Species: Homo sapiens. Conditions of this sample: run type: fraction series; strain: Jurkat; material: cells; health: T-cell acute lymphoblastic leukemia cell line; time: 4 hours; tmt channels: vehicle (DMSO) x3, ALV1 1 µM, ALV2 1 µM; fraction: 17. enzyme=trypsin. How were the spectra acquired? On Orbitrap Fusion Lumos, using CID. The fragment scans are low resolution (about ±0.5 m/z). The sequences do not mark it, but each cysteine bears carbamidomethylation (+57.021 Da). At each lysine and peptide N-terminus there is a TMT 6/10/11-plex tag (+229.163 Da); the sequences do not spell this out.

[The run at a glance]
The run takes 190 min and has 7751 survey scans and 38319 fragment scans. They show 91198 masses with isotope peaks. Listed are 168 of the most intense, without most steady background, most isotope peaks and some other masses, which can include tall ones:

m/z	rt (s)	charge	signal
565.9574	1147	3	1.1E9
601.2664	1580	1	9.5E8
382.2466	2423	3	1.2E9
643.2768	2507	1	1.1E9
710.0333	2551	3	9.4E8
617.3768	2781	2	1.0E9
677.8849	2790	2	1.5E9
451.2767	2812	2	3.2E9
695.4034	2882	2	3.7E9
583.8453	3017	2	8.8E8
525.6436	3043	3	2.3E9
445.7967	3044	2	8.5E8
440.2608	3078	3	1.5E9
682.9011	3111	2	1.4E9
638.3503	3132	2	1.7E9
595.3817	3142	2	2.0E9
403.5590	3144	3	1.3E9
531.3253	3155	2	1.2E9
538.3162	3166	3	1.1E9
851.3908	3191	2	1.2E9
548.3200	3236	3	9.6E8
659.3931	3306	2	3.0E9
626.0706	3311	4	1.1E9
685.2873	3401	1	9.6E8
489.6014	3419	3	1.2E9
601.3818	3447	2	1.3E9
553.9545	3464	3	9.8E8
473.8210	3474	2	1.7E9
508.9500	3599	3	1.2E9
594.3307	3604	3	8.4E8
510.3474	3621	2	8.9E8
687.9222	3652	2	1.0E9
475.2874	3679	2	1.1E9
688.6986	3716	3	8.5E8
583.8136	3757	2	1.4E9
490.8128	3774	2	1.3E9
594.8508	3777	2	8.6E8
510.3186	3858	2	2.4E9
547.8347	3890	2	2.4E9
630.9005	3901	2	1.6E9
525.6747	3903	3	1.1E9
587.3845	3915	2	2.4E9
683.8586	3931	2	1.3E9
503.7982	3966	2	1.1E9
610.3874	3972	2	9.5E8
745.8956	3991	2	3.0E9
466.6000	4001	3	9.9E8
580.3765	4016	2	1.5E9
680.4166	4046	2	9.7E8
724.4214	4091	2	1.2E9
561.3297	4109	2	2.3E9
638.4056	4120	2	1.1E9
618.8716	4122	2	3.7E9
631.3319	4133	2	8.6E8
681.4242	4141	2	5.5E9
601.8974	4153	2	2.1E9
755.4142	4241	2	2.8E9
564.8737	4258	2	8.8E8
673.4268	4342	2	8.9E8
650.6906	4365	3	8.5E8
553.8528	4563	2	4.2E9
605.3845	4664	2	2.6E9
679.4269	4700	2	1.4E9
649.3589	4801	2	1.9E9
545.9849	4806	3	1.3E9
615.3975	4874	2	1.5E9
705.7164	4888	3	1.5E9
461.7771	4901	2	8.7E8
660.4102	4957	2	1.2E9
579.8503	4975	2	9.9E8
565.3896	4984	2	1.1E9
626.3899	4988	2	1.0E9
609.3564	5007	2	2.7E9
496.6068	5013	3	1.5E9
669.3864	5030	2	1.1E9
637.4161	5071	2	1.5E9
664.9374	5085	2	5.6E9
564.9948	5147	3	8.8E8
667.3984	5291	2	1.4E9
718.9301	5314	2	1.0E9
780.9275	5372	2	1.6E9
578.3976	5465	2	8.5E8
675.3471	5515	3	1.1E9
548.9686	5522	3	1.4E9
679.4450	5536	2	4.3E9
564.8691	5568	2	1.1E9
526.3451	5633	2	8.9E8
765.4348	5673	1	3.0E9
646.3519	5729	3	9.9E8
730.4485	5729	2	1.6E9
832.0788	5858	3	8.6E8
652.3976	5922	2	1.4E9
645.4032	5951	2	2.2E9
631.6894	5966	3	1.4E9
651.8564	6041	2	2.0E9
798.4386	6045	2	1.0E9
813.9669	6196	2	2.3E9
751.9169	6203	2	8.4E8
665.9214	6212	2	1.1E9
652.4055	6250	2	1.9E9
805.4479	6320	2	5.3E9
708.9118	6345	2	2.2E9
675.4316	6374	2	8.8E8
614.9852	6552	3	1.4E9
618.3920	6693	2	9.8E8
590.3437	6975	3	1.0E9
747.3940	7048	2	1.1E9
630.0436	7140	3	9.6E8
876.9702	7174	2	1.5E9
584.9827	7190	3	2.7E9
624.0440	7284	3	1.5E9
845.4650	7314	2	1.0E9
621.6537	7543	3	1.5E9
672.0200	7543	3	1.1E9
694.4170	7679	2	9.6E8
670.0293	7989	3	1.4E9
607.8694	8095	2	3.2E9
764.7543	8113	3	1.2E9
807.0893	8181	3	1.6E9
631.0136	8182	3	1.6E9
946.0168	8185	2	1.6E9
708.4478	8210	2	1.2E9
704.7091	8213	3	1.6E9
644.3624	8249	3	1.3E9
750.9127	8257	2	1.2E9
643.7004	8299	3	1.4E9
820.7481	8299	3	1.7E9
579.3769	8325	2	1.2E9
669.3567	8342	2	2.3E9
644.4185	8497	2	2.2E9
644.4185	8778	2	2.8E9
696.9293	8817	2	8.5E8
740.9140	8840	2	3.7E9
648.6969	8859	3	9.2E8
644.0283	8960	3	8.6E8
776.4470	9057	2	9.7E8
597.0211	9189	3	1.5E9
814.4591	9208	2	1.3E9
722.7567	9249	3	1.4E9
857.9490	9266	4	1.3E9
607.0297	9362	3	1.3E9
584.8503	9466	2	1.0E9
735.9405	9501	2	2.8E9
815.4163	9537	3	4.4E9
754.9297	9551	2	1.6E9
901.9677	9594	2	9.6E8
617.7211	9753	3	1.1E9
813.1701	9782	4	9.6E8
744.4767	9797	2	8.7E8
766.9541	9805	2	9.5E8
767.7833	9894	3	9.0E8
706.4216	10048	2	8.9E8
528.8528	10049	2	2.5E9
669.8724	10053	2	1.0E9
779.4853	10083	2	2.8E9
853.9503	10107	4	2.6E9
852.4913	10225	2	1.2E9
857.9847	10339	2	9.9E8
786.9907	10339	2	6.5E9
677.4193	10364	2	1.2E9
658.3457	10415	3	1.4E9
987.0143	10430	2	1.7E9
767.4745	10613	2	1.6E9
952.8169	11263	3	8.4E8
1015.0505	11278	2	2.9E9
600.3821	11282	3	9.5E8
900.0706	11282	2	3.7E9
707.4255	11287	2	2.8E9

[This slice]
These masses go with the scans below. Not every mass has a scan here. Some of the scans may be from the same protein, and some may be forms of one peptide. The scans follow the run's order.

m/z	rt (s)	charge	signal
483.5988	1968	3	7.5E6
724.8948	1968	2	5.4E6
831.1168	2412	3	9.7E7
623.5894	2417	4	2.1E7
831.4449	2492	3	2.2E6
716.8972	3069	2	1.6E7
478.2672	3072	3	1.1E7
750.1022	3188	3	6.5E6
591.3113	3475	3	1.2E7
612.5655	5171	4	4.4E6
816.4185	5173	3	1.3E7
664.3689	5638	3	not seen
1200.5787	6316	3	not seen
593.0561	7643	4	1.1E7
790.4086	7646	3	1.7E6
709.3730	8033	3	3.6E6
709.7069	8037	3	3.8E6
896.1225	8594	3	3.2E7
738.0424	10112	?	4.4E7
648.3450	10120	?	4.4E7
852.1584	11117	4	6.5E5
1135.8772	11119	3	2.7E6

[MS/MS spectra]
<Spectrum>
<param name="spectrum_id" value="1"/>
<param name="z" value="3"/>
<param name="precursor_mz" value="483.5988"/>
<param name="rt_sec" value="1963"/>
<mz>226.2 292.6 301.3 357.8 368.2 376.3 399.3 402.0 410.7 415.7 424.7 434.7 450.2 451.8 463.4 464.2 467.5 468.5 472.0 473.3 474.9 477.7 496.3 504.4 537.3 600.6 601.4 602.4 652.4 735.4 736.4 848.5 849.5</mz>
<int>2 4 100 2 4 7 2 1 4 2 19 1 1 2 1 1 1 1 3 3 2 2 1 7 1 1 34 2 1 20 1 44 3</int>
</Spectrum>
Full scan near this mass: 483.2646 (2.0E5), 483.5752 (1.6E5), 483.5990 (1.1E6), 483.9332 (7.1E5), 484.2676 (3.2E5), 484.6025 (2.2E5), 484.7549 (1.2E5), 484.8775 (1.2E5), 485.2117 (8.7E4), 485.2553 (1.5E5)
Call: M[+15.9949]ENDLPQK (99%)
Protein: Lymphocyte function-associated antigen 3 (CD58, P19256)
Peak identities: 301.3 -> y3(2+) | 357.8 -> y4(2+) | 368.2 -> b4(2+) | 376.3 -> y1 | 424.7 -> b5(2+) | 473.3 -> b6(2+) | 504.4 -> y2 | 601.4 -> y3 | 602.4 -> y3+i | 735.4 -> b4 | 736.4 -> b4+i | 848.5 -> b5 | 849.5 -> b5+i

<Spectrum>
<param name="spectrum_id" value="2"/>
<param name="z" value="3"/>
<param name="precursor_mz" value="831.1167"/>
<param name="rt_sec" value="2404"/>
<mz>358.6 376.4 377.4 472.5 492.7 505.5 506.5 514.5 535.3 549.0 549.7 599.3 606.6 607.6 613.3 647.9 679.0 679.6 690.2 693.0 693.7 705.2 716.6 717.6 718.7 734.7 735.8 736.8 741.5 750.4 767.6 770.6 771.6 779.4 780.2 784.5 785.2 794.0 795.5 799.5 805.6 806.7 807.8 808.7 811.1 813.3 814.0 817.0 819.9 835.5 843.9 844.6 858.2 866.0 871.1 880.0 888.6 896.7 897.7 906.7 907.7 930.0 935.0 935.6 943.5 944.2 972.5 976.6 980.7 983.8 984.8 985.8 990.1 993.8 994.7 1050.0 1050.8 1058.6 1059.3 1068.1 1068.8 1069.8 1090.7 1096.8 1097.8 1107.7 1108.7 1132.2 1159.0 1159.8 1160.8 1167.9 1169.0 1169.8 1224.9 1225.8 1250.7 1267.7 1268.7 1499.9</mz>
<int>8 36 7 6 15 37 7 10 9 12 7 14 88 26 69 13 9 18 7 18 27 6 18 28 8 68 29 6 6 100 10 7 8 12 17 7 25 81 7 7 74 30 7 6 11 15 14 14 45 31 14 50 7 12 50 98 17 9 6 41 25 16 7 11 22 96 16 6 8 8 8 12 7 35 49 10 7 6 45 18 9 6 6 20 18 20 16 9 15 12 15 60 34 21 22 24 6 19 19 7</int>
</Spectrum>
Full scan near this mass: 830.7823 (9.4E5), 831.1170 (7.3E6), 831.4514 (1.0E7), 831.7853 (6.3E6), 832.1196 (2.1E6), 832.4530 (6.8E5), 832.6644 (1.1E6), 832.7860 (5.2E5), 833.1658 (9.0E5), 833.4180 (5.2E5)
Call: QRPLTASLQCNSTAQTEK (99%)
Protein: CGG triplet repeat-binding protein 1 (CGGBP1, Q9UFW8)
Peak identities: 376.4 -> y1 | 377.4 -> y1+i | 492.7 -> b7(2+) | 505.5 -> y2 | 506.5 -> y2+i | 514.5 -> b2 | 549.0 -> b8(2+) | 606.6 -> y3 | 607.6 -> y3+i | 613.3 -> b9(2+) | 693.0 -> b10(2+) | 716.6 -> y4-H2O | 717.6 -> y4-NH3 | 718.7 -> y4-NH3+i | 734.7 -> y4 | 735.8 -> y4+i | 805.6 -> y5 | 806.7 -> y5+i | 896.7 -> b6 | 897.7 -> b6+i | 906.7 -> y6 | 907.7 -> y6+i | 943.5 -> b15(2+) | 980.7 -> y16-H2O(2+) | 983.8 -> b7 | 993.8 -> y7 | 1090.7 -> y8-NH3 | 1096.8 -> b8 | 1107.7 -> y8 | 1108.7 -> y8+i | 1224.9 -> b9 | 1267.7 -> y9 | 1268.7 -> y9+i

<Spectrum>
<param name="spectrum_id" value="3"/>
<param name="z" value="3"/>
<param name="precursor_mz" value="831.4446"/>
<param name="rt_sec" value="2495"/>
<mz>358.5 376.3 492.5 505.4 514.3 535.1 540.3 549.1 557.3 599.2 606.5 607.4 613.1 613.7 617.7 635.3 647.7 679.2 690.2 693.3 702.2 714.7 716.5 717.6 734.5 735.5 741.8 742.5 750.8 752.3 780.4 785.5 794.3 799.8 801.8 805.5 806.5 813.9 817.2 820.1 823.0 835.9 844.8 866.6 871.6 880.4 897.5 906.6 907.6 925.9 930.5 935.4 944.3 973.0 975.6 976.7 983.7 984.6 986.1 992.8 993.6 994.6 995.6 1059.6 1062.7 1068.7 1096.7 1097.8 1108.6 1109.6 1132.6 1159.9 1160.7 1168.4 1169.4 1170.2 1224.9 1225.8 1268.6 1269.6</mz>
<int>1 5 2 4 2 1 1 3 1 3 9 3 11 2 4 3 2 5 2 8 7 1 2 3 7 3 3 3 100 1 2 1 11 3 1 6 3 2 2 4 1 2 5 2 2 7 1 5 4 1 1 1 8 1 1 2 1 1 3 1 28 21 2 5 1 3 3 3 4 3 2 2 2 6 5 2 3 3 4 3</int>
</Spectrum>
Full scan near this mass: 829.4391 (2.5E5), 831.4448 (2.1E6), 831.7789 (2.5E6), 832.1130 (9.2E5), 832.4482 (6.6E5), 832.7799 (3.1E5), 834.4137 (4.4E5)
Compared with scan 2, the neutral mass is about 0.98 Da heavier. Shared peaks include scan 2's b9(2+), y1, y2, y3, y4, y5, y6 and y7.
Call: QRPLTASLQCN[+0.9840]STAQTEK (90%)
Protein: CGG triplet repeat-binding protein 1 (CGGBP1, Q9UFW8)
Peak identities: 376.3 -> y1 | 505.4 -> y2 | 606.5 -> y3 | 607.4 -> y3+i | 613.1 -> b9(2+) | 734.5 -> y4 | 735.5 -> y4+i | 750.8 -> b11(2+) | 794.3 -> b12(2+) | 805.5 -> y5 | 806.5 -> y5+i | 906.6 -> y6 | 907.6 -> y6+i | 944.3 -> b15(2+) | 993.6 -> y7 | 1096.7 -> b8 | 1108.6 -> y8 | 1109.6 -> y8+i | 1224.9 -> b9 | 1225.8 -> b9+i | 1268.6 -> y9 | 1269.6 -> y9+i

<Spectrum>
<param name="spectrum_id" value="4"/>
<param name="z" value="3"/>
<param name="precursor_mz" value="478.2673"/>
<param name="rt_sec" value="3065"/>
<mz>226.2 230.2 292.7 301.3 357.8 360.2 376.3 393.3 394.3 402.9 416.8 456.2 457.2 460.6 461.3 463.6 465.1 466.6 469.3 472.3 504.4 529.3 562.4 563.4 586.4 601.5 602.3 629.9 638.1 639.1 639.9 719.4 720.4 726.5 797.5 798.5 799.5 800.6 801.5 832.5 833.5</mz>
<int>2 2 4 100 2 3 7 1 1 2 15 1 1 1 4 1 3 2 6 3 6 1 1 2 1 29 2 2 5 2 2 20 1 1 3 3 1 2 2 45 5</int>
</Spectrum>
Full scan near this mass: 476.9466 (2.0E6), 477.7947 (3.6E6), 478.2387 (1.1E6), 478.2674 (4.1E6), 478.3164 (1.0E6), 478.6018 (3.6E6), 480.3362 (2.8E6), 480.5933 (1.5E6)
Relative to scan 1, this peptide measures about 15.99 Da lighter. The peaks in common include scan 1's y1, y2, y3, y3(2+) and y4(2+). Moved by the same mass, divided by the ion's charge: that scan's b4 to 719.4, b4(2+) to 360.2, b5 to 832.5, b5(2+) to 416.8.
Call: MENDLPQK (99%)
Protein: Lymphocyte function-associated antigen 3 (CD58, P19256)
Peak identities: 301.3 -> y3(2+) | 357.8 -> y4(2+) | 360.2 -> b4(2+) | 376.3 -> y1 | 416.8 -> b5(2+) | 504.4 -> y2 | 601.5 -> y3 | 602.3 -> y3+i | 719.4 -> b4 | 720.4 -> b4+i | 832.5 -> b5 | 833.5 -> b5+i

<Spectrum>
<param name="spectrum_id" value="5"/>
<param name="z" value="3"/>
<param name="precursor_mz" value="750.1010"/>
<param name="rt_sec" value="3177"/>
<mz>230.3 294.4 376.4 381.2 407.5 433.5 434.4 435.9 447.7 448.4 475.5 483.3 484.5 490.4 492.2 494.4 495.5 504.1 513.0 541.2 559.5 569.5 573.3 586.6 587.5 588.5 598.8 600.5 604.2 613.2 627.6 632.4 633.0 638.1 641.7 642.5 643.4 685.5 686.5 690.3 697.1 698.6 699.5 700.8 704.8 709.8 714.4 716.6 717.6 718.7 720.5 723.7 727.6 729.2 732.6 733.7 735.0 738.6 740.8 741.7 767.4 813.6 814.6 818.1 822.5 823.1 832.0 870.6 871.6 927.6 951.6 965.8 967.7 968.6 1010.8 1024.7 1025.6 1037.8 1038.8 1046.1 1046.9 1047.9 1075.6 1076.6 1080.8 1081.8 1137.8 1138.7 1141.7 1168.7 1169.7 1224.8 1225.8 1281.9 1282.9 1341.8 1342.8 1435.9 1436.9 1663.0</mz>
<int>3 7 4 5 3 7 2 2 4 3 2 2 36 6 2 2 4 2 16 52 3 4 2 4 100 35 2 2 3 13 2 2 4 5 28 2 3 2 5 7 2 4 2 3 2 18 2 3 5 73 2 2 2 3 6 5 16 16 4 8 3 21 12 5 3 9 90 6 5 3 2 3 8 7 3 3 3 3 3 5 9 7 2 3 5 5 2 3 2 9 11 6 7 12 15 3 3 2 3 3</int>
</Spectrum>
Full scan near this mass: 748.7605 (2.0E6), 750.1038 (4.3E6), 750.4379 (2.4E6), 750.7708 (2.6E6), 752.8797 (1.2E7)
Call: KPPLADGSGPGPEPGGK (99%)
Protein: Calcineurin-binding protein cabin-1 (CABIN1, Q9Y6J0)
Peak identities: 376.4 -> y1 | 433.5 -> y2 | 434.4 -> y2+i | 484.5 -> y8(2+) | 490.4 -> y3 | 513.0 -> y9(2+) | 541.2 -> b6(2+) | 559.5 -> a1 | 587.5 -> y4 | 588.5 -> y4+i | 613.2 -> b8(2+) | 641.7 -> b9(2+) | 698.6 -> y5-H2O | 709.8 -> b11-H2O(2+) or b11-NH3(2+) | 716.6 -> y5 | 718.7 -> b11(2+) | 813.6 -> y6 | 814.6 -> y6+i | 870.6 -> y7 | 965.8 -> b5 | 967.7 -> y8 | 1024.7 -> y9 | 1080.8 -> b6 | 1137.8 -> b7 | 1168.7 -> y11 | 1224.8 -> b8 | 1281.9 -> b9 | 1435.9 -> b11

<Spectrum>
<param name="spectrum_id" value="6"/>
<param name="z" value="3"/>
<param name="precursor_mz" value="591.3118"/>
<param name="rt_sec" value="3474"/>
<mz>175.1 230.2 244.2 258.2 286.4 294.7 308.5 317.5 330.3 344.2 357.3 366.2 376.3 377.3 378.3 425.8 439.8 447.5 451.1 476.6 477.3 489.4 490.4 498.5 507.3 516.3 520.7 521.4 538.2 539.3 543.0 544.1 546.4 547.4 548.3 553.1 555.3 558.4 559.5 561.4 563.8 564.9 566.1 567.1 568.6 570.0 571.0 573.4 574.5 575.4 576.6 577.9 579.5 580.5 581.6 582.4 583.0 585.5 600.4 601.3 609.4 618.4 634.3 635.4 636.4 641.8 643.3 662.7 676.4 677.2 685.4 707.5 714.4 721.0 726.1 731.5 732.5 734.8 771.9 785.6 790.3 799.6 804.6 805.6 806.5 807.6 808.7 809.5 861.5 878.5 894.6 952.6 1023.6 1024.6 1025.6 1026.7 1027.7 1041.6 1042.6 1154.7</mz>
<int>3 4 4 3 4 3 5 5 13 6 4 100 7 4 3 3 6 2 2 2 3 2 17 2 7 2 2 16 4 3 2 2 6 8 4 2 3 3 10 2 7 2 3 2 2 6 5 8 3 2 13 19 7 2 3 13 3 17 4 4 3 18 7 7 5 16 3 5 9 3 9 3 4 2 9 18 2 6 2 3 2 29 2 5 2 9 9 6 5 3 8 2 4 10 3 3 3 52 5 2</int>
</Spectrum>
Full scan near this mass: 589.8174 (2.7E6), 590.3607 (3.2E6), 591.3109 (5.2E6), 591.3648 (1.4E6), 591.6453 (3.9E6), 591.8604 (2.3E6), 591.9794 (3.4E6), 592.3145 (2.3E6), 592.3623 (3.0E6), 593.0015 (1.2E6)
Call: RETDFYLQSVER (99%)
Protein: Activator of basal transcription 1 (ABT1, Q9ULW3)
Peak identities: 175.1 -> y1 | 366.2 -> y6(2+) or b4(2+) | 490.4 -> y4 | 521.4 -> y8(2+) or b6(2+) | 577.9 -> b7(2+) | 585.5 -> p-H2O(3+) | 600.4 -> y5-H2O | 601.3 -> y5-NH3 | 618.4 -> y5 | 641.8 -> b8(2+) | 676.4 -> b9-H2O(2+) | 726.1 -> b10-H2O(2+) | 731.5 -> y6 or b4 | 799.6 -> b11(2+) | 861.5 -> b5-NH3 | 878.5 -> b5 | 894.6 -> y7 | 1024.6 -> y8-NH3 or b6-NH3 | 1041.6 -> y8 or b6 | 1154.7 -> b7

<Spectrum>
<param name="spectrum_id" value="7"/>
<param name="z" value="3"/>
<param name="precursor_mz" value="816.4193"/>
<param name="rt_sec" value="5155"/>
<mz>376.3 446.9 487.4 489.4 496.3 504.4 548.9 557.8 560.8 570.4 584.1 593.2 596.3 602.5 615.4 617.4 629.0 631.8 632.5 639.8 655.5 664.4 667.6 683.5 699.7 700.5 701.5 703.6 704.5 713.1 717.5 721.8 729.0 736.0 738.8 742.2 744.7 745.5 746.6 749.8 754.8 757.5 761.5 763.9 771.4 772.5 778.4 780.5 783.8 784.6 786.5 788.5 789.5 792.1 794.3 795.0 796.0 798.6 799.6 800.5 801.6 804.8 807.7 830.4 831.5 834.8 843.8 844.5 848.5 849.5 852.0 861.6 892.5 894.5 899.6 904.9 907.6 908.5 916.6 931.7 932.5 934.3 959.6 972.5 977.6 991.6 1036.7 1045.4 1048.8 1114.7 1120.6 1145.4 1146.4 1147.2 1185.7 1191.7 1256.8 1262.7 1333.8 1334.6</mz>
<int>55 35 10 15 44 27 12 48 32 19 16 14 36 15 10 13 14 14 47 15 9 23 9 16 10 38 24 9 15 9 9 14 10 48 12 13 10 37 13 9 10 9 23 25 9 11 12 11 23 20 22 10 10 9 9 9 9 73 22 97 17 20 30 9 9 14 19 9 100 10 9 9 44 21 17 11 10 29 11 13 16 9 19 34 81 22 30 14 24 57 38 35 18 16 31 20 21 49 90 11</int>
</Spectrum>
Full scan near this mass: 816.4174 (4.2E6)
Call: QCVQFVEAAAHESEQQK (99%)
Protein: Myomegalin (PDE4DIP, Q5VU43)
Peak identities: 376.3 -> y1 | 487.4 -> y2-NH3 | 504.4 -> y2 | 596.3 -> b8(2+) | 615.4 -> y3-NH3 | 617.4 -> b3 | 629.0 -> y9(2+) | 631.8 -> b9(2+) | 632.5 -> y3 | 664.4 -> y10(2+) | 667.6 -> b10(2+) | 717.5 -> a4 | 729.0 -> y11(2+) | 736.0 -> b11(2+) | 745.5 -> b4 | 746.6 -> b4+i | 761.5 -> y4 | 800.5 -> b12(2+) | 831.5 -> y5-NH3 | 848.5 -> y5 | 849.5 -> y5+i | 852.0 -> y13(2+) | 892.5 -> b5 | 908.5 -> b14(2+) | 959.6 -> y6-H2O | 972.5 -> b15(2+) | 977.6 -> y6 | 991.6 -> b6 | 1036.7 -> b16(2+) | 1114.7 -> y7 | 1120.6 -> b7 | 1185.7 -> y8 | 1191.7 -> b8 | 1256.8 -> y9 | 1262.7 -> b9 | 1333.8 -> b10 | 1334.6 -> b10+i

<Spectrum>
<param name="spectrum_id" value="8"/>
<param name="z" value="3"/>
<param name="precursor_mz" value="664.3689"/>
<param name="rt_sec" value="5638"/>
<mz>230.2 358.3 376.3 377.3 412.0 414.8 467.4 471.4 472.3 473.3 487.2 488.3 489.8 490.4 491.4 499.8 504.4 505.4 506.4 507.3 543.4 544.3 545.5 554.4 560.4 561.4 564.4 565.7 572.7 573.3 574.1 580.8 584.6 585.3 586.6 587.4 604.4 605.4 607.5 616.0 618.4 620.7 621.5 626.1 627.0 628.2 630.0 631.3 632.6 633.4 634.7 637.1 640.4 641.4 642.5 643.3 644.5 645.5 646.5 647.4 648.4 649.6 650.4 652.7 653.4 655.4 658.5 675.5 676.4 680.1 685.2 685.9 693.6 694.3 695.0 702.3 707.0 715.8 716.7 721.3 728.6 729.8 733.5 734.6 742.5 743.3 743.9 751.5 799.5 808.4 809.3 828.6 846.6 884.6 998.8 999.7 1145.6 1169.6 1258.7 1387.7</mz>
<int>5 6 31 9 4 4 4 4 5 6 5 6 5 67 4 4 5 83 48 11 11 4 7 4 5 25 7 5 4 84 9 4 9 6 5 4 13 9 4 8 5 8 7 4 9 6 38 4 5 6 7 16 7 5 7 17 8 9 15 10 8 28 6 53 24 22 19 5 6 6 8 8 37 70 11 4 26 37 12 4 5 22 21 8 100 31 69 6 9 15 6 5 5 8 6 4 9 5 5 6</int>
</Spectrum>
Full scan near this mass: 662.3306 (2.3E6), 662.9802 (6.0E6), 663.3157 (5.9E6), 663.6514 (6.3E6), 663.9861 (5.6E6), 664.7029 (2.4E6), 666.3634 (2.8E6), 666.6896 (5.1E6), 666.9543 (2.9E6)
Call: TLVDPENM[+15.9949]LATANK (99%)
Protein: Serine/threonine-protein phosphatase 4 regulatory subunit 3A (PPP4R3A, Q6IN85)
Peak identities: 376.3 -> y1 | 377.3 -> y1+i | 472.3 -> y2-H2O | 490.4 -> y2 | 491.4 -> y2+i | 499.8 -> b7(2+) | 543.4 -> b3 | 544.3 -> b3+i | 554.4 -> y8(2+) | 561.4 -> y3 | 573.3 -> b8(2+) | 630.0 -> b9(2+) | 645.5 -> y4-NH3 | 658.5 -> b4 | 707.0 -> b11-H2O(2+) | 715.8 -> b11(2+) | 733.5 -> y5 | 734.6 -> y5+i | 742.5 -> b12-H2O(2+) | 751.5 -> b12(2+) | 799.5 -> b13-H2O(2+) | 808.4 -> b13(2+) | 828.6 -> y6-H2O | 846.6 -> y6 | 884.6 -> b6 | 1145.6 -> b8 | 1258.7 -> b9

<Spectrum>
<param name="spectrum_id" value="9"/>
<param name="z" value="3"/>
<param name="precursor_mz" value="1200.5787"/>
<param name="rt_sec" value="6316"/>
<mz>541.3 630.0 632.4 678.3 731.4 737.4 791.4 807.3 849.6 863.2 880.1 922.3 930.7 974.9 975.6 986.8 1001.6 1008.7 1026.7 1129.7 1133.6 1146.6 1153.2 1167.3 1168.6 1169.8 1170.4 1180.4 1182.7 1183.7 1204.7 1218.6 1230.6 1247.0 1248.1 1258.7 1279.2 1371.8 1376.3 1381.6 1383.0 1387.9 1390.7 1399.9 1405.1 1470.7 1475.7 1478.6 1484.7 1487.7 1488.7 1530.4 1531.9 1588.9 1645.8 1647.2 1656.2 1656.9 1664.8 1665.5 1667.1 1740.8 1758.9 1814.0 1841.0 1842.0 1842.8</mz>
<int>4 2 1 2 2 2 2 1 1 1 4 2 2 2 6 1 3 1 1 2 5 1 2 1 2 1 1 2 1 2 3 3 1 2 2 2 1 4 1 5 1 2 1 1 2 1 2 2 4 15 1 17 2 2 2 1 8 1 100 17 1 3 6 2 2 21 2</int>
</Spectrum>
Call: SLSDVAQAQELCGGPVPGEAPNGQGCLHPGDPR (99%)
Protein: PAS domain-containing serine/threonine-protein kinase (PASK, Q96RG2)
Peak identities: 541.3 -> y5 | 880.1 -> y17(2+) | 930.7 -> b7 | 1001.6 -> b8 | 1129.7 -> b9 | 1258.7 -> b10 | 1371.8 -> b11 | 1484.7 -> y29(2+) | 1530.4 -> b28(2+) | 1531.9 -> b12 | 1645.8 -> b14 | 1656.2 -> b31-H2O(2+) or b31-NH3(2+) | 1664.8 -> b31(2+) | 1740.8 -> y17-H2O | 1758.9 -> y17 | 1841.0 -> y18-NH3 | 1842.0 -> b16 | 1842.8 -> b16+i

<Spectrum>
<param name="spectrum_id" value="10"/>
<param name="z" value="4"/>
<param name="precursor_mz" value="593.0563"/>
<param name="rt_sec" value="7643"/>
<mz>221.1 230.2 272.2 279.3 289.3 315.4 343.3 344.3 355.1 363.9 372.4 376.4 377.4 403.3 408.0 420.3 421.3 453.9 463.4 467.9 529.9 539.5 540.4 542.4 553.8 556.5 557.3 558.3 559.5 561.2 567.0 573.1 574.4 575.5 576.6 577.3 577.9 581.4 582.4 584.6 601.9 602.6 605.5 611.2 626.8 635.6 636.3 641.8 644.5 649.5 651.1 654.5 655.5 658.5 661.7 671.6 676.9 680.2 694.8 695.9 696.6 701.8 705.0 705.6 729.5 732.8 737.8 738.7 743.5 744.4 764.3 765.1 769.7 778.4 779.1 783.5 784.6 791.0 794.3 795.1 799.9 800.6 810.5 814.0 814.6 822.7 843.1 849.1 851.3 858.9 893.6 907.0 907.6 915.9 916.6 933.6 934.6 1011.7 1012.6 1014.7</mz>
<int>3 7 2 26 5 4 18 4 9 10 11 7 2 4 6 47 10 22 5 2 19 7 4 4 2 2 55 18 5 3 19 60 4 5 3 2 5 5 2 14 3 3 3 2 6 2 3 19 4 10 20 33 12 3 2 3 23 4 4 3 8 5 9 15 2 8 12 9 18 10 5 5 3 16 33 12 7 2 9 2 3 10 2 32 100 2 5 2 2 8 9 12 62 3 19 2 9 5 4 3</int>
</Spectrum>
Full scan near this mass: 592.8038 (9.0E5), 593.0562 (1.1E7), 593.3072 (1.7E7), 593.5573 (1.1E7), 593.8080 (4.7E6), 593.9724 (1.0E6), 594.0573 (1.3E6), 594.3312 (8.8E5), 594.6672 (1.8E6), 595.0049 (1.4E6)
Call: IPVDEIDRPGSFAWHMNR (99%)
Protein: Calcineurin-binding protein cabin-1 (CABIN1, Q9Y6J0)
Peak identities: 272.2 -> y2-NH3 | 279.3 -> y4(2+) | 289.3 -> y2 | 315.4 -> a1 | 343.3 -> b1 | 372.4 -> y5(2+) | 403.3 -> y3-NH3 | 420.3 -> y3 | 421.3 -> y3+i | 453.9 -> y11(3+) | 529.9 -> y13(3+) | 539.5 -> b3 | 557.3 -> y4 | 558.3 -> y4+i | 573.1 -> y14(3+) | 584.6 -> b8(2+) | 601.9 -> y10(2+) | 654.5 -> b4 | 655.5 -> b4+i | 705.0 -> b11(2+) | 737.8 -> y12(2+) | 743.5 -> y5 | 744.4 -> y5+i | 778.4 -> b12(2+) | 783.5 -> b5 | 784.6 -> b5+i | 794.3 -> y13(2+) | 814.0 -> b13(2+) | 907.0 -> b14(2+) or y15-H2O(2+) | 1011.7 -> b7

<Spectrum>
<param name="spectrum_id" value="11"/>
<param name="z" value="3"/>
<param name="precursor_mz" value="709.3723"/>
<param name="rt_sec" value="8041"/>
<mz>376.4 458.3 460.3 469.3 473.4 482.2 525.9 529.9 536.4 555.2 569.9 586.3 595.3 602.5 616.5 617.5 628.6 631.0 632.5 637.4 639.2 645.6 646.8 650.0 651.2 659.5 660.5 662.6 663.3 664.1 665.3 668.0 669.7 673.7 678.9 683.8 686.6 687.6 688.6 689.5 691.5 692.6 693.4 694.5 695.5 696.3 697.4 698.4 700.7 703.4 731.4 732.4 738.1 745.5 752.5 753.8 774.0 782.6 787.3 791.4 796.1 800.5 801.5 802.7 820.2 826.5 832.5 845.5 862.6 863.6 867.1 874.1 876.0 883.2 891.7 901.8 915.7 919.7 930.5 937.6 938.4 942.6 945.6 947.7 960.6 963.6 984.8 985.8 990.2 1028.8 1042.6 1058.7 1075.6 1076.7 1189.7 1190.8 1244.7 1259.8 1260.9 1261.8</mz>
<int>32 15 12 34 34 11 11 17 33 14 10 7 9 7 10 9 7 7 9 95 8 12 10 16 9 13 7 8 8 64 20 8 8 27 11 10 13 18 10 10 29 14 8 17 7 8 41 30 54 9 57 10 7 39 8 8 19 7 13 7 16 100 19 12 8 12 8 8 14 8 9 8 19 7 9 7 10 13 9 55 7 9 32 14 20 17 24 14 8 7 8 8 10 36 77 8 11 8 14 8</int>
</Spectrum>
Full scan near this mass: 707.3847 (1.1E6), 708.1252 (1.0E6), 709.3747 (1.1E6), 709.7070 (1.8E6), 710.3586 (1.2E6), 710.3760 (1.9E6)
Call: DGLTDMTLLHYTCK (99%)
Protein: CAP-Gly domain-containing linker protein 4 (CLIP4, Q8N3C7)
Peak identities: 376.4 -> y1 | 469.3 -> y5(2+) | 473.4 -> b7-H2O(2+) | 525.9 -> y6(2+) | 536.4 -> y2 | 586.3 -> b9-H2O(2+) | 616.5 -> b4 | 637.4 -> y3 | 664.1 -> b10(2+) | 731.4 -> b5 | 732.4 -> b5+i | 745.5 -> b11(2+) | 782.6 -> y4-H2O | 796.1 -> b12(2+) | 800.5 -> y4 | 801.5 -> y4+i | 862.6 -> b6 | 863.6 -> b6+i | 867.1 -> b13-H2O(2+) | 876.0 -> b13(2+) | 891.7 -> y13(2+) | 937.6 -> y5 | 938.4 -> y5+i | 945.6 -> b7-H2O | 963.6 -> b7 | 1058.7 -> b8-H2O | 1076.7 -> b8 | 1189.7 -> b9 | 1190.8 -> b9+i

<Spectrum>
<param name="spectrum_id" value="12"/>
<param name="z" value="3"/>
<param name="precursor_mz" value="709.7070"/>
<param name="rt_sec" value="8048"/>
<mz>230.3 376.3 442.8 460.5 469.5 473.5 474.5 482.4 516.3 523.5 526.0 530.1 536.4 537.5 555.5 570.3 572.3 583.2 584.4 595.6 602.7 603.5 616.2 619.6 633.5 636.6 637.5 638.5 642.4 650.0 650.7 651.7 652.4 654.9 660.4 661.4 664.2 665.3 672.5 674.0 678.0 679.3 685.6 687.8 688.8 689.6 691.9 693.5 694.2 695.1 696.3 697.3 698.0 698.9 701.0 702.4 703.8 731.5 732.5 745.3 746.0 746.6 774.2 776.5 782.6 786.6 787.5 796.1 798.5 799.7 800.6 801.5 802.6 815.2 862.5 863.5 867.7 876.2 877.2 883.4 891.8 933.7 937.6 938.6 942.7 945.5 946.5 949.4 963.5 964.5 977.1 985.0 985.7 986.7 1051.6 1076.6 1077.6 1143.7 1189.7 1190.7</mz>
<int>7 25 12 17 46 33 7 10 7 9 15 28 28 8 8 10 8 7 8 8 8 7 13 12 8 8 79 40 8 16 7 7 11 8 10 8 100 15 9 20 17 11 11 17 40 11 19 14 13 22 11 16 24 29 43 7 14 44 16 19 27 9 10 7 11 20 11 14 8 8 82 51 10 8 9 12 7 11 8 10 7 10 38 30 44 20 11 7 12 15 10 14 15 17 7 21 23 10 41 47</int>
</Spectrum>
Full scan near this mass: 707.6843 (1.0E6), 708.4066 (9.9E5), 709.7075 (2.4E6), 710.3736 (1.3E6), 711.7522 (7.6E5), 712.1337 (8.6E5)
Call: DGLTDMTLLHYTCK picked at isotope +1 (99%)
Protein: CAP-Gly domain-containing linker protein 4 (CLIP4, Q8N3C7)
Peak identities: 376.3 -> y1 | 469.5 -> y5(2+) | 473.5 -> b7-H2O(2+) | 482.4 -> b7(2+) | 526.0 -> y6(2+) | 536.4 -> y2 | 537.5 -> y2+i | 595.6 -> b9(2+) | 637.5 -> y3 | 638.5 -> y3+i | 664.2 -> b10(2+) | 703.8 -> p-H2O(3+) | 731.5 -> b5 | 732.5 -> b5+i | 796.1 -> b12(2+) | 800.6 -> y4 | 801.5 -> y4+i | 862.5 -> b6 | 876.2 -> b13(2+) | 891.8 -> y13(2+) | 937.6 -> y5 | 963.5 -> b7 | 1076.6 -> b8 | 1189.7 -> b9

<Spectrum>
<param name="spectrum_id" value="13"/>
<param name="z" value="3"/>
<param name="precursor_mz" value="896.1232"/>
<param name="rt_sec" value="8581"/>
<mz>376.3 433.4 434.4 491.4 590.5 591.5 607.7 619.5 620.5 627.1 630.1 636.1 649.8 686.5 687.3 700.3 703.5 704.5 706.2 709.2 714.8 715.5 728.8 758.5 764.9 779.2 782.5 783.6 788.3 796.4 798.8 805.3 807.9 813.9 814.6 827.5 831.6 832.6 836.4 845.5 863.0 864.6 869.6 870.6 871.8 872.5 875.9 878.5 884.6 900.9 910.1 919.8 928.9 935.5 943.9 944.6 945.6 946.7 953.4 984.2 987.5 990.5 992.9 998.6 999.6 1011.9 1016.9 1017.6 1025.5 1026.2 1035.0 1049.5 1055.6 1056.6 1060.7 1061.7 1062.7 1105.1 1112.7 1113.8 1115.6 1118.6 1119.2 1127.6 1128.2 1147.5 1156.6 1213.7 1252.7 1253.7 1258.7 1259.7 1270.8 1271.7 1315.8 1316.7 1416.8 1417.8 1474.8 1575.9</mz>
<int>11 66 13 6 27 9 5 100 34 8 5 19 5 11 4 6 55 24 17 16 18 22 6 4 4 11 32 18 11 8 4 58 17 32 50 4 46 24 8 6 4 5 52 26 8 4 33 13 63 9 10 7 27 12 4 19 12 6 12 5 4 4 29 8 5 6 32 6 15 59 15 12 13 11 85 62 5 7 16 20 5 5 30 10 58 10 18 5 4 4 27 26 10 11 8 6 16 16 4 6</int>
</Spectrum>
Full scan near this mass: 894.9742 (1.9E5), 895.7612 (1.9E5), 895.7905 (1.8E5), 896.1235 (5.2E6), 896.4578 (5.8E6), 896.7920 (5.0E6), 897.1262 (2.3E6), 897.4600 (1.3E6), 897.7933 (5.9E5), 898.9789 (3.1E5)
Call: unassigned

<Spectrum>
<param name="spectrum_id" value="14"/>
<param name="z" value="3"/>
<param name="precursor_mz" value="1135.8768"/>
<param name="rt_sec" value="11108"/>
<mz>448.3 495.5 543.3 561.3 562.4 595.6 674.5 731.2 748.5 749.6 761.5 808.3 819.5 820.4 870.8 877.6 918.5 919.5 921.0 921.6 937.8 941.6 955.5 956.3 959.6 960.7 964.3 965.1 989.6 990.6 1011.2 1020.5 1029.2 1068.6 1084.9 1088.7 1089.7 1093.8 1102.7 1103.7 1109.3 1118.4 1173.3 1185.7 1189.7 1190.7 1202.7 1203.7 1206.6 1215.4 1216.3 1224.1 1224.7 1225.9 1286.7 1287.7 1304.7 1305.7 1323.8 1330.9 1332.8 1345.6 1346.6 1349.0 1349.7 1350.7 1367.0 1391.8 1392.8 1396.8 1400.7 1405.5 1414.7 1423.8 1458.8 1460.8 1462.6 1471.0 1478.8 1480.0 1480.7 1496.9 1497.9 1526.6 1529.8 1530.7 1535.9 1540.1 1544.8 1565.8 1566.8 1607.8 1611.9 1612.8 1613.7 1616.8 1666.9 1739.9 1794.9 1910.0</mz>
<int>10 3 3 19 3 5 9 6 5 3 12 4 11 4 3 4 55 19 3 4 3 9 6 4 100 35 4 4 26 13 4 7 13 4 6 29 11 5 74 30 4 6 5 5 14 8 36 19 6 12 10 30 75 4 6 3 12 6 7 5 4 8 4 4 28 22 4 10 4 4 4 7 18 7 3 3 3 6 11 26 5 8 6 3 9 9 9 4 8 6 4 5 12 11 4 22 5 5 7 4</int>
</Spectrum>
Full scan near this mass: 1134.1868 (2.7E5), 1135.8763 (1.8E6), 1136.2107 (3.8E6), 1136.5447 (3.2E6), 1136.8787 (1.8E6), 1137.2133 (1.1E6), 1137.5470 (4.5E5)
Call: SQDSTAVALSDSSSTQDFFNEPTSLLEGSR (99%)
Protein: Calcineurin-binding protein cabin-1 (CABIN1, Q9Y6J0)
Peak identities: 448.3 -> y4 | 561.3 -> y5 | 562.4 -> y5+i | 674.5 -> y6 | 748.5 -> b5 | 761.5 -> y7 | 819.5 -> b6 | 820.4 -> b6+i | 918.5 -> b7 | 919.5 -> b7+i | 921.0 -> y16(2+) | 941.6 -> y9-H2O | 959.6 -> y9 | 960.7 -> y9+i | 989.6 -> b8 | 990.6 -> b8+i | 1029.2 -> b18(2+) | 1088.7 -> y10 | 1089.7 -> y10+i | 1102.7 -> b19(2+) or b9 | 1109.3 -> y20(2+) | 1185.7 -> y11-NH3 | 1189.7 -> b10 | 1190.7 -> b10+i | 1202.7 -> y11 | 1203.7 -> y11+i | 1215.4 -> b21-H2O(2+) | 1224.1 -> b21(2+) | 1286.7 -> b11-H2O | 1304.7 -> b11 | 1305.7 -> b11+i | 1332.8 -> y12-NH3 | 1349.7 -> y12 | 1350.7 -> y12+i | 1391.8 -> b12 | 1392.8 -> b12+i | 1460.8 -> b13-H2O | 1478.8 -> b13 | 1480.0 -> b26(2+) | 1496.9 -> y13 | 1497.9 -> y13+i | 1565.8 -> b14 | 1566.8 -> b14+i | 1611.9 -> y14 | 1612.8 -> y14+i | 1666.9 -> b15 | 1739.9 -> y15 | 1794.9 -> b16

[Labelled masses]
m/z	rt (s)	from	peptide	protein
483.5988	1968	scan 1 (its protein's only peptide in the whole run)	M[+15.9949]ENDLPQK	CD58 (rests on one peptide)
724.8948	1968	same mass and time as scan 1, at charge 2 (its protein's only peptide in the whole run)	M[+15.9949]ENDLPQK	CD58 (rests on one peptide)
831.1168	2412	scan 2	QRPLTASLQCNSTAQTEK	CGGBP1
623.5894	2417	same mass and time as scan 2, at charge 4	QRPLTASLQCNSTAQTEK	CGGBP1
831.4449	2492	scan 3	QRPLTASLQCN[+0.9840]STAQTEK	CGGBP1
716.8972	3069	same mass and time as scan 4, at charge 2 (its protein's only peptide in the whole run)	MENDLPQK	CD58 (rests on one peptide)
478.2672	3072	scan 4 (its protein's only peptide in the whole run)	MENDLPQK	CD58 (rests on one peptide)
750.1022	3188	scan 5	KPPLADGSGPGPEPGGK	CABIN1
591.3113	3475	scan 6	RETDFYLQSVER	ABT1
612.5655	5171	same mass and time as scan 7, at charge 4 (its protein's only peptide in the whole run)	QCVQFVEAAAHESEQQK	PDE4DIP (rests on one peptide)
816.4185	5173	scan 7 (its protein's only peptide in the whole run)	QCVQFVEAAAHESEQQK	PDE4DIP (rests on one peptide)
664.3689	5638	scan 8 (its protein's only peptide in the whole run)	TLVDPENM[+15.9949]LATANK	PPP4R3A (rests on one peptide)
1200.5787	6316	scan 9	SLSDVAQAQELCGGPVPGEAPNGQGCLHPGDPR	PASK
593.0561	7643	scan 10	IPVDEIDRPGSFAWHMNR	CABIN1
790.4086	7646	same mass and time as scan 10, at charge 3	IPVDEIDRPGSFAWHMNR	CABIN1
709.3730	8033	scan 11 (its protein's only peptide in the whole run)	DGLTDMTLLHYTCK	CLIP4 (rests on one peptide)
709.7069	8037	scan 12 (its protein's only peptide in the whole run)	DGLTDMTLLHYTCK picked at isotope +1	CLIP4 (rests on one peptide)
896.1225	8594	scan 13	unlabelled	-
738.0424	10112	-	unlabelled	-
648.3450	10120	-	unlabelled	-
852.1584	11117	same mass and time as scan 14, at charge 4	SQDSTAVALSDSSSTQDFFNEPTSLLEGSR	CABIN1
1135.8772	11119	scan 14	SQDSTAVALSDSSSTQDFFNEPTSLLEGSR	CABIN1

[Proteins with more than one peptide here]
- Scans 5, 10 and 14: 3 peptides of Calcineurin-binding protein cabin-1 (CABIN1, Q9Y6J0). These scans cover residues 1375-1404, 1587-1604 and 1708-1724 of its 2220 residues.